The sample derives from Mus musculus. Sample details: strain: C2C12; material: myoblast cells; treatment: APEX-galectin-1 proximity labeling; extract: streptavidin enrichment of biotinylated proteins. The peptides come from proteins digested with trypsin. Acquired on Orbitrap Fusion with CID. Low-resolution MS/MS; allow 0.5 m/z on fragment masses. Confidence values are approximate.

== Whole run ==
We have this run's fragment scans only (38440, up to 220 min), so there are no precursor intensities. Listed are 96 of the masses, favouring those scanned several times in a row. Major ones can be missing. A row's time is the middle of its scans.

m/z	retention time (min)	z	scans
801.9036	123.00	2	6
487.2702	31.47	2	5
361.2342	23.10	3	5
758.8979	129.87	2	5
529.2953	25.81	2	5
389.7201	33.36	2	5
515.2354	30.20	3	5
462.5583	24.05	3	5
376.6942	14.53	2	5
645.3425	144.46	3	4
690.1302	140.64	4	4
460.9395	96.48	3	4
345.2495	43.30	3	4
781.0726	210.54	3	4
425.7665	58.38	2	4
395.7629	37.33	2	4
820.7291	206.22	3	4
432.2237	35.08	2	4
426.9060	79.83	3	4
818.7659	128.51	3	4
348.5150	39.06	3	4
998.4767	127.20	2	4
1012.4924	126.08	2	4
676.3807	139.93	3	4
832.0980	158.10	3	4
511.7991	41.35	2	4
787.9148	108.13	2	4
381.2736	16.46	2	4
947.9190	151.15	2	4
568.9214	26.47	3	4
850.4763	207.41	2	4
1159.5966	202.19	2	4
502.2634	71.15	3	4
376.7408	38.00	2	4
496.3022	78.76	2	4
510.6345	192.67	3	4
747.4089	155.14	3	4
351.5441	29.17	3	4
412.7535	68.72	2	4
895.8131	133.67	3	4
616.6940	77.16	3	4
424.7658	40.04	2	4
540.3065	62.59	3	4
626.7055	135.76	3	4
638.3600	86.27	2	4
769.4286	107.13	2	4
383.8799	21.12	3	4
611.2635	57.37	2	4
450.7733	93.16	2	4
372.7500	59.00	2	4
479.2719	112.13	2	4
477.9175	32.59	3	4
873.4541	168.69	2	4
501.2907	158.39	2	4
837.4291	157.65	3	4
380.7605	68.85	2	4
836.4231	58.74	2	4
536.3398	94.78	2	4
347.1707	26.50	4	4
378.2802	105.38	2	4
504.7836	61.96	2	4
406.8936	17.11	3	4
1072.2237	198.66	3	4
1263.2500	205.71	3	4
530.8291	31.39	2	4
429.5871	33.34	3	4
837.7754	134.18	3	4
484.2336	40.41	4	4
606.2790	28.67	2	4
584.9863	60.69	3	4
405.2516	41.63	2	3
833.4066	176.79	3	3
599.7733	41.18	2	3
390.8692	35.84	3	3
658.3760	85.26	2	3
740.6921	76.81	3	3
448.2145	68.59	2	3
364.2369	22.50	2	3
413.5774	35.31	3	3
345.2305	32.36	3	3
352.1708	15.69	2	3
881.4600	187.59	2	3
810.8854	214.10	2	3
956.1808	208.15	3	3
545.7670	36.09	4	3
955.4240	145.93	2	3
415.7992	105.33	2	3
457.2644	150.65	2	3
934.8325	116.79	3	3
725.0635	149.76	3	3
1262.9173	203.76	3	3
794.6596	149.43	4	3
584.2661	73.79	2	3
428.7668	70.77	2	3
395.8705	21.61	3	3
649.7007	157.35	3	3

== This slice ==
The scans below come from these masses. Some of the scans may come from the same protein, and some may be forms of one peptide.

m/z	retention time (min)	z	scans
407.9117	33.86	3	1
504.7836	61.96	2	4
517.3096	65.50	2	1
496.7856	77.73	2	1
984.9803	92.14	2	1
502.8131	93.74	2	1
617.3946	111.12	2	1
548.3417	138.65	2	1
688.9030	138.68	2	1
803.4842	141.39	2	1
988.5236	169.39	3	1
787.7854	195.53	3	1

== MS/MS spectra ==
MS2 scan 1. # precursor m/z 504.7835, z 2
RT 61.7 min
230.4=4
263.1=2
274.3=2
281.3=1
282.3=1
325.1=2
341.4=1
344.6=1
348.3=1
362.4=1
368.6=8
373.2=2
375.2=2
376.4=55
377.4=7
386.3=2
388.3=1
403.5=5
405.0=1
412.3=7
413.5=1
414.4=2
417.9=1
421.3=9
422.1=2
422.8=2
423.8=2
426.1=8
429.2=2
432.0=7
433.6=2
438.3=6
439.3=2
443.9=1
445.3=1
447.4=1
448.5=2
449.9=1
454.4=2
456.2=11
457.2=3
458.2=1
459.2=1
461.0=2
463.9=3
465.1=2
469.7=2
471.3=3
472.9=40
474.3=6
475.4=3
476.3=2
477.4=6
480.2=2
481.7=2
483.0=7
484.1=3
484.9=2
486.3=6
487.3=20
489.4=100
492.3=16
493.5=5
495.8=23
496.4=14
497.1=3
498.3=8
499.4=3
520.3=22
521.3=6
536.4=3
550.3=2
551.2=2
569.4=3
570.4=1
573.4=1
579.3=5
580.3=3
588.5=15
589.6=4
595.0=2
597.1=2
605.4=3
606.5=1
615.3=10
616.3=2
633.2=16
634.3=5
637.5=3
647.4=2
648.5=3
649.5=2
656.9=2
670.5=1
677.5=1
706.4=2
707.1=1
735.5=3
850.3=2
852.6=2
Proposed sequence: TGDM[+15.9949]VLK[+229.1629]
Confidence: 99%
Fragment ions: 376.4 is y1+, 489.4 is y2+, 588.5 is y3+, 735.5 is y4+, 421.3 is b4+, 520.3 is b5+, 633.2 is b6+, 615.3 is b6-H2O+, 492.3 is a5+, 605.4 is a6+, 495.8 is prec-H2O++, 377.4 is y1+ isotope, 422.1 is b4+ isotope, 521.3 is b5+ isotope, 589.6 is y3+ isotope, 616.3 is b6-H2O+ isotope, 634.3 is b6+ isotope

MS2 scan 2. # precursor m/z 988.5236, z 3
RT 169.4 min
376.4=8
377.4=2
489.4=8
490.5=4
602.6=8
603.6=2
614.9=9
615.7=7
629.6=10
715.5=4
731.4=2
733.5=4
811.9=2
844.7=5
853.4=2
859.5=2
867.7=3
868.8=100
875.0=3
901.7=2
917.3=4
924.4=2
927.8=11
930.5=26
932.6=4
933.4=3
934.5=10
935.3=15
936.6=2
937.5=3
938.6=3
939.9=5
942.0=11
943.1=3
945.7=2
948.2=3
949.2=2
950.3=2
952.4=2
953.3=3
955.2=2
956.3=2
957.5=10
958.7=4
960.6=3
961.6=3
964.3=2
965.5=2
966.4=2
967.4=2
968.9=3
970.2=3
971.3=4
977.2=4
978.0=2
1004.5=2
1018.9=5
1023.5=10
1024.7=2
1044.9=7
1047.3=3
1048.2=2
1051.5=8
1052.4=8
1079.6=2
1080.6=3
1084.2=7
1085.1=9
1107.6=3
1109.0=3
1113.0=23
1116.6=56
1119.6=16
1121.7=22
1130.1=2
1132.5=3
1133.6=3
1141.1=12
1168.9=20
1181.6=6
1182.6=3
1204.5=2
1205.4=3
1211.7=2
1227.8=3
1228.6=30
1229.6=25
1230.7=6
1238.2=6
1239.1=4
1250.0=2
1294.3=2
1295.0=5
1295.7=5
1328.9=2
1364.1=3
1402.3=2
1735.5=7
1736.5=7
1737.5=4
Proposed sequence: [+229.1629]-EGDTVIISC[+57.0215]TC[+57.0215]GNVPETWIILK[+229.1629]
Confidence: 99%
Fragment ions: 376.4 is y1+, 489.4 is y2+, 602.6 is y3+, 715.5 is y4+, 901.7 is y5+, 614.9 is y8++, 960.6 is y14++, 731.4 is b5+, 844.7 is b6+, 957.5 is b7+, 733.5 is b11++, 868.8 is b14++, 1238.2 is b20++, 377.4 is y1+ isotope, 603.6 is y3+ isotope, 958.7 is b7+ isotope

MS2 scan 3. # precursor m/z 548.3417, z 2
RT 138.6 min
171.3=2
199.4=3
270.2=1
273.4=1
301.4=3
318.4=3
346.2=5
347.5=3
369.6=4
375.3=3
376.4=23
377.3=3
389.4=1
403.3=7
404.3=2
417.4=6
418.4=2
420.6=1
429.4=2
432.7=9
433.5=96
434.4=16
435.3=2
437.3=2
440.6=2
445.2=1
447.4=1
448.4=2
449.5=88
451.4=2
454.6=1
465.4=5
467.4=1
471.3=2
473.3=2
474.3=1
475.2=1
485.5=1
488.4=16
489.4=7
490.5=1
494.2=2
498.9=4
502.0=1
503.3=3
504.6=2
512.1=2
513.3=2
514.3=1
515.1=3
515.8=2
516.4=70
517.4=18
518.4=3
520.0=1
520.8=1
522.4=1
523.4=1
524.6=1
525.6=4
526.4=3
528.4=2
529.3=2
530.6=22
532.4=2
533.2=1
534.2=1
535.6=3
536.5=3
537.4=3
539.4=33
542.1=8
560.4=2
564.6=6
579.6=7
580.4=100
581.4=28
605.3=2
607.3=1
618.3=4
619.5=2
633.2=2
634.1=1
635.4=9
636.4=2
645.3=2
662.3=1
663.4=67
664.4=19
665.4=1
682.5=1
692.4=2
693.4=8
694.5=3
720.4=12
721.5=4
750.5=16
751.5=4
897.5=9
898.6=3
Proposed sequence: VVFGLFGK[+229.1629]
Confidence: 99%
Fragment ions: 376.4 is y1+, 433.5 is y2+, 580.4 is y3+, 693.4 is y4+, 750.5 is y5+, 897.5 is y6+, 449.5 is y6++, 498.9 is y7++, 346.2 is b3+, 403.3 is b4+, 516.4 is b5+, 663.4 is b6+, 720.4 is b7+, 375.3 is a4+, 488.4 is a5+, 539.4 is prec-H2O++, 377.3 is y1+ isotope, 404.3 is b4+ isotope, 434.4 is y2+ isotope, 517.4 is b5+ isotope, 581.4 is y3+ isotope, 664.4 is b6+ isotope, 694.5 is y4+ isotope, 721.5 is b7+ isotope, 751.5 is y5+ isotope, 898.6 is y6+ isotope

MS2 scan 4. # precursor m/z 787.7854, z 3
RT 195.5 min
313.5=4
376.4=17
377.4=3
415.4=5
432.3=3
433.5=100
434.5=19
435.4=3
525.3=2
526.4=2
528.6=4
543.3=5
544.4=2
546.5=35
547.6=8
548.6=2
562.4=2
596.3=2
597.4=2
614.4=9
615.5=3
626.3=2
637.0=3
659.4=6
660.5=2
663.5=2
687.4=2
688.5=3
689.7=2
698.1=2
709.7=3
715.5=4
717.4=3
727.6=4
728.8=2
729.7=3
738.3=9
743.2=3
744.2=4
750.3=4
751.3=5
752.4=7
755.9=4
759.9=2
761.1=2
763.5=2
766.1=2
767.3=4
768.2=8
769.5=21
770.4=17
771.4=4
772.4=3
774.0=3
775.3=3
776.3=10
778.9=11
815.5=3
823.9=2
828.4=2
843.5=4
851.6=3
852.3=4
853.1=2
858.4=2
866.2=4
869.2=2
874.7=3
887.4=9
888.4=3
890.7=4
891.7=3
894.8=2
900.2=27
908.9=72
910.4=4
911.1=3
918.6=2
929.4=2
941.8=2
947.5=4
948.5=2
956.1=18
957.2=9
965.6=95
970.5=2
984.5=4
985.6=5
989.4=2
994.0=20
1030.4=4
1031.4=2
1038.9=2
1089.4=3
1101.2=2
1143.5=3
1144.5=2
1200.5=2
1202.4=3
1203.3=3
Proposed sequence: SVENLATATTTLTSLAQLLGK[+229.1629]
Confidence: 99%
Fragment ions: 376.4 is y1+, 433.5 is y2+, 546.5 is y3+, 659.4 is y4+, 637.0 is y10++, 738.3 is y12++, 874.7 is y15++, 543.3 is b5+, 614.4 is b6+, 715.5 is b7+, 887.4 is b9+, 908.9 is b18++, 994.0 is b20++, 778.9 is b16-H2O++, 956.1 is b19-H2O++, 769.5 is b8-NH3+ or y5-H2O+, 377.4 is y1+ isotope, 434.5 is y2+ isotope, 544.4 is b5+ isotope, 547.6 is y3+ isotope, 615.5 is b6+ isotope, 660.5 is y4+ isotope, 888.4 is b9+ isotope

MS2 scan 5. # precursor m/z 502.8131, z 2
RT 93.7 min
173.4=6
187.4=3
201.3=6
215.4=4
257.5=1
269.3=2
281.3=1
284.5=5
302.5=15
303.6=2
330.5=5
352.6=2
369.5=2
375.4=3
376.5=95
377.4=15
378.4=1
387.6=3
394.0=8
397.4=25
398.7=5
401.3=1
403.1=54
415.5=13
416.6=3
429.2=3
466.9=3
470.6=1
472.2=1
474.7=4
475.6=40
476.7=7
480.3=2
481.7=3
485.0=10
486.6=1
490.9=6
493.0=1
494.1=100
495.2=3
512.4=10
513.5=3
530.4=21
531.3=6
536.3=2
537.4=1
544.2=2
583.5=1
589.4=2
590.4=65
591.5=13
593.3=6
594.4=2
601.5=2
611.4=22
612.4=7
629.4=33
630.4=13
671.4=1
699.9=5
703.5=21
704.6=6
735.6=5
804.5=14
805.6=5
Proposed sequence: SLTLDVK[+229.1629]
Confidence: 95%
Fragment ions: 376.5 is y1+, 475.6 is y2+, 590.4 is y3+, 703.5 is y4+, 804.5 is y5+, 403.1 is y5++, 201.3 is b2+, 302.5 is b3+, 415.5 is b4+, 530.4 is b5+, 629.4 is b6+, 397.4 is b4-H2O+, 512.4 is b5-H2O+, 611.4 is b6-H2O+, 601.5 is a6+, 494.1 is prec-H2O++, 377.4 is y1+ isotope, 416.6 is b4+ isotope, 476.7 is y2+ isotope, 513.5 is b5-H2O+ isotope, 531.3 is b5+ isotope, 591.5 is y3+ isotope, 612.4 is b6-H2O+ isotope, 630.4 is b6+ isotope, 704.6 is y4+ isotope, 805.6 is y5+ isotope

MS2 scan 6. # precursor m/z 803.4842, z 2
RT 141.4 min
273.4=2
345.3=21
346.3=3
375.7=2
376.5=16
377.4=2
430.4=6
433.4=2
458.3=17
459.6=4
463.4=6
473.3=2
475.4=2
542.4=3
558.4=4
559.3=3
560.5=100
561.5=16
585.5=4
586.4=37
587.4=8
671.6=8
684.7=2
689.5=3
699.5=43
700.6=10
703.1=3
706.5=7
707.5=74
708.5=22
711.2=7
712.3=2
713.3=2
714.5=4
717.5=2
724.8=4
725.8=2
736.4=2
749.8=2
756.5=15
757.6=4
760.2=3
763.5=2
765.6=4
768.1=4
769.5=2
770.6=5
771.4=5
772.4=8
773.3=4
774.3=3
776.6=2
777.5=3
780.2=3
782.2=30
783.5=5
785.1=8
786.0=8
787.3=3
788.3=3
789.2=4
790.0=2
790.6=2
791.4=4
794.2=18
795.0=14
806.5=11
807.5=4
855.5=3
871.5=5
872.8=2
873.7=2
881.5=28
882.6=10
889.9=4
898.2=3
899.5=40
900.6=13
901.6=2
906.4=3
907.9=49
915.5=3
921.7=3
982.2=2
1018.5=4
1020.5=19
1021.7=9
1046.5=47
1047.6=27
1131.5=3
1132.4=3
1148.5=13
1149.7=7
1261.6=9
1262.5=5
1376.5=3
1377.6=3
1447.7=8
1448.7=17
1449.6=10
Proposed sequence: [+229.1629]-DIQLTVFPSK[+229.1629]
Confidence: 99%
Fragment ions: 376.5 is y1+, 463.4 is y2+, 560.5 is y3+, 707.5 is y4+, 806.5 is y5+, 907.9 is y6+, 1020.5 is y7+, 1148.5 is y8+, 1261.6 is y9+, 345.3 is b1+, 458.3 is b2+, 586.4 is b3+, 699.5 is b4+, 899.5 is b6+, 1046.5 is b7+, 542.4 is y3-H2O+, 689.5 is y4-H2O+, 783.5 is b5-NH3+, 881.5 is b6-H2O+, 430.4 is a2+, 558.4 is a3+, 671.6 is a4+, 377.4 is y1+ isotope, 561.5 is y3+ isotope, 587.4 is b3+ isotope, 700.6 is b4+ isotope, 708.5 is y4+ isotope, 807.5 is y5+ isotope, 900.6 is b6+ isotope, 1021.7 is y7+ isotope, 1047.6 is b7+ isotope, 1149.7 is y8+ isotope, 1262.5 is y9+ isotope

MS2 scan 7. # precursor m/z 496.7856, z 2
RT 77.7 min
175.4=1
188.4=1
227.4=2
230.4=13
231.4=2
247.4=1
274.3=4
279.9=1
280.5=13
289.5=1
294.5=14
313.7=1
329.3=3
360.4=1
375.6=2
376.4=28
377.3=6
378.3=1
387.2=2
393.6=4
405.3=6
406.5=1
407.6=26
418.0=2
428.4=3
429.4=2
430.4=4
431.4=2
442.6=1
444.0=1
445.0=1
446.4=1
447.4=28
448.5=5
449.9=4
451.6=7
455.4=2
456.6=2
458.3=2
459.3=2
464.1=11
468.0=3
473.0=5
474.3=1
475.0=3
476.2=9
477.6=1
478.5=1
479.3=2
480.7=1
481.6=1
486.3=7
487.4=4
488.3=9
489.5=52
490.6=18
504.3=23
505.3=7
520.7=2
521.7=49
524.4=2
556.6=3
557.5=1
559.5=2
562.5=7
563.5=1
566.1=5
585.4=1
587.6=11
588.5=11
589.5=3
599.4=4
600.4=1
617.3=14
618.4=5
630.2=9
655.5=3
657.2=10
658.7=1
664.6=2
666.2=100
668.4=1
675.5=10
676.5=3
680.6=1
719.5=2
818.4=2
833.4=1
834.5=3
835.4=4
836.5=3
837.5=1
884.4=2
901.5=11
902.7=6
Relative to scan 1, the neutral mass is about 16.00 Da lighter. Recurring here: scan 1's y1+, y2+ and y3+. Shifted by that mass: that scan's b4+ to 405.3, b5+ to 504.3, b6+ to 617.3.
Proposed sequence: TGDMVLK[+229.1629]
Confidence: 99%
Fragment ions: 376.4 is y1+, 489.5 is y2+, 588.5 is y3+, 834.5 is y5+, 274.3 is b3+, 405.3 is b4+, 504.3 is b5+, 617.3 is b6+, 486.3 is b5-H2O+, 599.4 is b6-H2O+, 406.5 is b4+ isotope, 490.6 is y2+ isotope, 505.3 is b5+ isotope, 600.4 is b6-H2O+ isotope, 618.4 is b6+ isotope

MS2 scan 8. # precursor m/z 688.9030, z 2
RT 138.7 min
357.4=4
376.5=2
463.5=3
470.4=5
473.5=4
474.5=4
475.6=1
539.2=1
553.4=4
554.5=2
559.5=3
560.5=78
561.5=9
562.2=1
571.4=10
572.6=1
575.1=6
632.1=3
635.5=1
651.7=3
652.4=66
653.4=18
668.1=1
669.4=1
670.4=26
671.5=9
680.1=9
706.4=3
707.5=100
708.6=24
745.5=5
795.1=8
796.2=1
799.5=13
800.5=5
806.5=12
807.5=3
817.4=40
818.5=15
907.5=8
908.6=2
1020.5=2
Compared with scan 6, the neutral mass is about 229.16 Da lighter. Shared peaks include that scan's y1+, y2+, y3+, y4+, y5+ and y6+. Shifted by that mass: that scan's b3+ to 357.4, b4+ to 470.4, b6+ to 670.4, b7+ to 817.4.
Proposed sequence: DIQLTVFPSK[+229.1629]
Confidence: 99%
Fragment ions: 376.5 is y1+, 463.5 is y2+, 560.5 is y3+, 707.5 is y4+, 806.5 is y5+, 907.5 is y6+, 575.1 is y8++, 357.4 is b3+, 470.4 is b4+, 571.4 is b5+, 670.4 is b6+, 817.4 is b7+, 553.4 is b5-H2O+, 652.4 is b6-H2O+, 799.5 is b7-H2O+, 680.1 is prec-H2O++, 561.5 is y3+ isotope, 572.6 is b5+ isotope, 671.5 is b6+ isotope, 708.6 is y4+ isotope, 807.5 is y5+ isotope, 818.5 is b7+ isotope, 908.6 is y6+ isotope

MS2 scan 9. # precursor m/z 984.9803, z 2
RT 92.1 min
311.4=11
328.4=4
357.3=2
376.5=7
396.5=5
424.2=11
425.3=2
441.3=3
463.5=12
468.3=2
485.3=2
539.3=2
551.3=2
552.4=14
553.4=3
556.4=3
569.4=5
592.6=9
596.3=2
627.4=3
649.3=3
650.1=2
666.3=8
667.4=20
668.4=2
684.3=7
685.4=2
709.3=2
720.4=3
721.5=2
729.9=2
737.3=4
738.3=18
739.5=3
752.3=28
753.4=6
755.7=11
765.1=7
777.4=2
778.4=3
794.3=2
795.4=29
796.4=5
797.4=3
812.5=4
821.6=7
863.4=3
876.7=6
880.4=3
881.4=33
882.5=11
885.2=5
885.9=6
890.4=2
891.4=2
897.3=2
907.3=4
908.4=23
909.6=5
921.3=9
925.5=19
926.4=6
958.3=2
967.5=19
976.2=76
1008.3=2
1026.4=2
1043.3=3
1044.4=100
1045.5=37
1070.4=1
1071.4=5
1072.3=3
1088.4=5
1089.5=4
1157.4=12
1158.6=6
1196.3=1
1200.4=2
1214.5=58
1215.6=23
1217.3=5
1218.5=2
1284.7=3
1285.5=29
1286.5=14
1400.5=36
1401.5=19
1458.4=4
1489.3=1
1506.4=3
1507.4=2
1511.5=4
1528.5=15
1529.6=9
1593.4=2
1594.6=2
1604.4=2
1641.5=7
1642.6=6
Proposed sequence: QAQLQDAGIYEC[+57.0215]ESK[+229.1629]
Confidence: 99%
Fragment ions: 463.5 is y2+, 752.3 is y4+, 881.4 is y5+, 1044.4 is y6+, 1157.4 is y7+, 1214.5 is y8+, 1285.5 is y9+, 1400.5 is y10+, 1528.5 is y11+, 765.1 is y11++, 921.3 is y14++, 441.3 is b4+, 569.4 is b5+, 684.3 is b6+, 925.5 is b9+, 1088.4 is b10+, 1217.3 is b11+, 1506.4 is b13+, 1593.4 is b14+, 863.4 is y5-H2O+, 1026.4 is y6-H2O+, 424.2 is b4-NH3+, 551.3 is b5-H2O+, 552.4 is b5-NH3+, 666.3 is b6-H2O+, 667.4 is b6-NH3+, 737.3 is b7-H2O+, 738.3 is b7-NH3+, 794.3 is b8-H2O+, 795.4 is b8-NH3+, 907.3 is b9-H2O+, 908.4 is b9-NH3+, 1071.4 is b10-NH3+, 976.2 is prec-H2O++, 425.3 is b4-NH3+ isotope, 553.4 is b5-NH3+ isotope, 668.4 is b6-NH3+ isotope, 685.4 is b6+ isotope, 739.5 is b7-NH3+ isotope, 753.4 is y4+ isotope, 796.4 is b8-NH3+ isotope, 882.5 is y5+ isotope, 909.6 is b9-NH3+ isotope, 926.4 is b9+ isotope, 1045.5 is y6+ isotope, 1072.3 is b10-NH3+ isotope, 1089.5 is b10+ isotope, 1158.6 is y7+ isotope, 1215.6 is y8+ isotope, 1218.5 is b11+ isotope, 1286.5 is y9+ isotope, 1401.5 is y10+ isotope, 1507.4 is b13+ isotope, 1529.6 is y11+ isotope, 1594.6 is b14+ isotope

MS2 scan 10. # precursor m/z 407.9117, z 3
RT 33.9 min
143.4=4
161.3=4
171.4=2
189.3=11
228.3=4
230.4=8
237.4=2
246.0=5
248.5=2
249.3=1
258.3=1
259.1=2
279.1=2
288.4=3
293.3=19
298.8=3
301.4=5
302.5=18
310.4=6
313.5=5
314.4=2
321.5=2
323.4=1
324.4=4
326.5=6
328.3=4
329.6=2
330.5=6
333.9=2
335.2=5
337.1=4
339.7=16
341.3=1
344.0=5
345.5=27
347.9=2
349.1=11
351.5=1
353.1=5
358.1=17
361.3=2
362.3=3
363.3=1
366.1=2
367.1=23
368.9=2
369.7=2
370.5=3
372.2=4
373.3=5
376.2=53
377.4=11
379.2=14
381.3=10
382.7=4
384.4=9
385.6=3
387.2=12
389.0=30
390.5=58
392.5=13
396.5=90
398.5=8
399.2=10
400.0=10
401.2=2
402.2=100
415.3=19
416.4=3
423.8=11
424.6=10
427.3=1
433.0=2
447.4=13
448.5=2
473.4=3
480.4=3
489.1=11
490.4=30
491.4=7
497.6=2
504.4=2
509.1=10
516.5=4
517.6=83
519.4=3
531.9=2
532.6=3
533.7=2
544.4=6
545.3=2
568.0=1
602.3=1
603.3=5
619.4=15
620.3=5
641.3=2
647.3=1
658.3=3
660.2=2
Proposed sequence: STGK[+229.1629]ENK[+229.1629]
Confidence: 98%
Fragment ions: 376.2 is y1+, 490.4 is y2+, 619.4 is y3+, 489.1 is y4++, 517.6 is y5++, 345.5 is y5+++, 379.2 is y6+++, 302.5 is b4++, 367.1 is b5++, 423.8 is b6++, 293.3 is b4-H2O++, 402.2 is prec-H2O+++, 491.4 is y2+ isotope, 620.3 is y3+ isotope

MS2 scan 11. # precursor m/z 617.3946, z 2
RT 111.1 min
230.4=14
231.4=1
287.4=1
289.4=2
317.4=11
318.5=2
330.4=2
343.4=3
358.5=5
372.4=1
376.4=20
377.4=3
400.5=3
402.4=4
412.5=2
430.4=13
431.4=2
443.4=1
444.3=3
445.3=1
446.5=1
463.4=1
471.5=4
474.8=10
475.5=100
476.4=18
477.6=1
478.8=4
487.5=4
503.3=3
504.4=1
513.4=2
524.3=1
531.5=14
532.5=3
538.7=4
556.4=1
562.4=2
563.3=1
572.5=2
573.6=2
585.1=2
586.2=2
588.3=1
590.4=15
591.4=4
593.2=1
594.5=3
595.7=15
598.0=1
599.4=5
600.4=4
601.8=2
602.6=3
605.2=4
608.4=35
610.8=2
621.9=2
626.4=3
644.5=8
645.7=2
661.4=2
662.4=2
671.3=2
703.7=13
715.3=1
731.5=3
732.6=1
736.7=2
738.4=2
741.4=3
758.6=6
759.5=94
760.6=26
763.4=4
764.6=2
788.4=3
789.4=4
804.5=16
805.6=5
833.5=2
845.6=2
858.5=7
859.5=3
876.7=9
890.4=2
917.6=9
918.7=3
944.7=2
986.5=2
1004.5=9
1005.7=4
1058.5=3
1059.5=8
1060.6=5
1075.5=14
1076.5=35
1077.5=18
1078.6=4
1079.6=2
Relative to scan 5, the neutral mass is about 229.16 Da heavier. The peaks in common include scan 5's y1+, y2+, y3+, y4+ and y5+. Moved by the same mass: scan 5's b2+ to 430.4, b3+ to 531.5, b4+ to 644.5, b5+ to 759.5, b6+ to 858.5.
Proposed sequence: [+229.1629]-SLTLDVK[+229.1629]
Confidence: 98%
Fragment ions: 376.4 is y1+, 475.5 is y2+, 590.4 is y3+, 703.7 is y4+, 804.5 is y5+, 917.6 is y6+, 317.4 is b1+, 430.4 is b2+, 531.5 is b3+, 644.5 is b4+, 759.5 is b5+, 858.5 is b6+, 572.5 is y3-H2O+, 412.5 is b2-H2O+, 513.4 is b3-H2O+, 741.4 is b5-H2O+, 402.4 is a2+, 503.3 is a3+, 608.4 is prec-H2O++, 377.4 is y1+ isotope, 431.4 is b2+ isotope, 476.4 is y2+ isotope, 532.5 is b3+ isotope, 591.4 is y3+ isotope, 645.7 is b4+ isotope, 760.6 is b5+ isotope, 805.6 is y5+ isotope, 859.5 is b6+ isotope, 918.7 is y6+ isotope

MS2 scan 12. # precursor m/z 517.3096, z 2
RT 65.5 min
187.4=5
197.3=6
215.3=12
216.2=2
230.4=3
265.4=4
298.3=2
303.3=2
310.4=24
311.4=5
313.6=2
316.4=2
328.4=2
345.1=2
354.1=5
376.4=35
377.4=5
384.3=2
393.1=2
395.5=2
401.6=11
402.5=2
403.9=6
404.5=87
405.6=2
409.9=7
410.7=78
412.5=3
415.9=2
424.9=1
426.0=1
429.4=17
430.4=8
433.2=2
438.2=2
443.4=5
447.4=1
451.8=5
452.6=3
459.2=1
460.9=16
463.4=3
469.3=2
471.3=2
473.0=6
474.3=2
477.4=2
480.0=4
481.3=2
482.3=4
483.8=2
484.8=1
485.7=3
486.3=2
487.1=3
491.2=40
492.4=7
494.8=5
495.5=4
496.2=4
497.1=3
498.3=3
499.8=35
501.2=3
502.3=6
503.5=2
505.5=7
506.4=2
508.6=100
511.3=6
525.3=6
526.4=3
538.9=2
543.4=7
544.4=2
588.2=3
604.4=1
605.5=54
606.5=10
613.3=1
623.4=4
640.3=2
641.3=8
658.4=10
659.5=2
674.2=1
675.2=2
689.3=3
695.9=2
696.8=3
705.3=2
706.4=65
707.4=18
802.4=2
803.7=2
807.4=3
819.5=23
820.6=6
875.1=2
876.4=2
Proposed sequence: ITITNDK[+229.1629]
Confidence: 99%
Fragment ions: 376.4 is y1+, 491.2 is y2+, 605.5 is y3+, 706.4 is y4+, 819.5 is y5+, 410.7 is y5++, 460.9 is y6++, 215.3 is b2+, 429.4 is b4+, 543.4 is b5+, 658.4 is b6+, 474.3 is y2-NH3+, 310.4 is b3-H2O+, 525.3 is b5-H2O+, 641.3 is b6-NH3+, 508.6 is prec-H2O++, 377.4 is y1+ isotope, 544.4 is b5+ isotope, 606.5 is y3+ isotope, 659.5 is b6+ isotope, 707.4 is y4+ isotope, 820.6 is y5+ isotope

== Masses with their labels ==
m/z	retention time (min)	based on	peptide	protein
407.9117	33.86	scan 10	STGK[+229.1629]ENK[+229.1629]	Hspa8 (or a close relative)
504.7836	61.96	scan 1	TGDM[+15.9949]VLK[+229.1629]	Vcam1
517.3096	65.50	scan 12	ITITNDK[+229.1629]	Hspa8 (or a close relative)
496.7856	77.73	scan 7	TGDMVLK[+229.1629]	Vcam1
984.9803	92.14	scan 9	QAQLQDAGIYEC[+57.0215]ESK[+229.1629]	Vcam1
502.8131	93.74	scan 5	SLTLDVK[+229.1629]	Vcam1
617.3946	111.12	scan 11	[+229.1629]-SLTLDVK[+229.1629]	Vcam1
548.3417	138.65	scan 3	VVFGLFGK[+229.1629]	Ppib
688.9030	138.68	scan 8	DIQLTVFPSK[+229.1629]	Vcam1
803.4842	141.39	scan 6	[+229.1629]-DIQLTVFPSK[+229.1629]	Vcam1
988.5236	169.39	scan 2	[+229.1629]-EGDTVIISC[+57.0215]TC[+57.0215]GNVPETWIILK[+229.1629]	Vcam1
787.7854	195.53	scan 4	SVENLATATTTLTSLAQLLGK[+229.1629]	Pigs

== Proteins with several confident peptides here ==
- Scans 1, 2, 5, 6, 7, 8, 9 and 11: 5 peptides of Vascular cell adhesion protein 1 (Vcam1, P29533). These scans cover residues 602-611, 615-636, 641-647, 657-671 and 680-686 of its 739 residues.
- Scans 10 and 12: 2 peptides of Heat shock cognate 71 kDa protein (Hspa8, P63017). These scans cover residues 494-507 of its 646 residues. Each could also come from a close relative.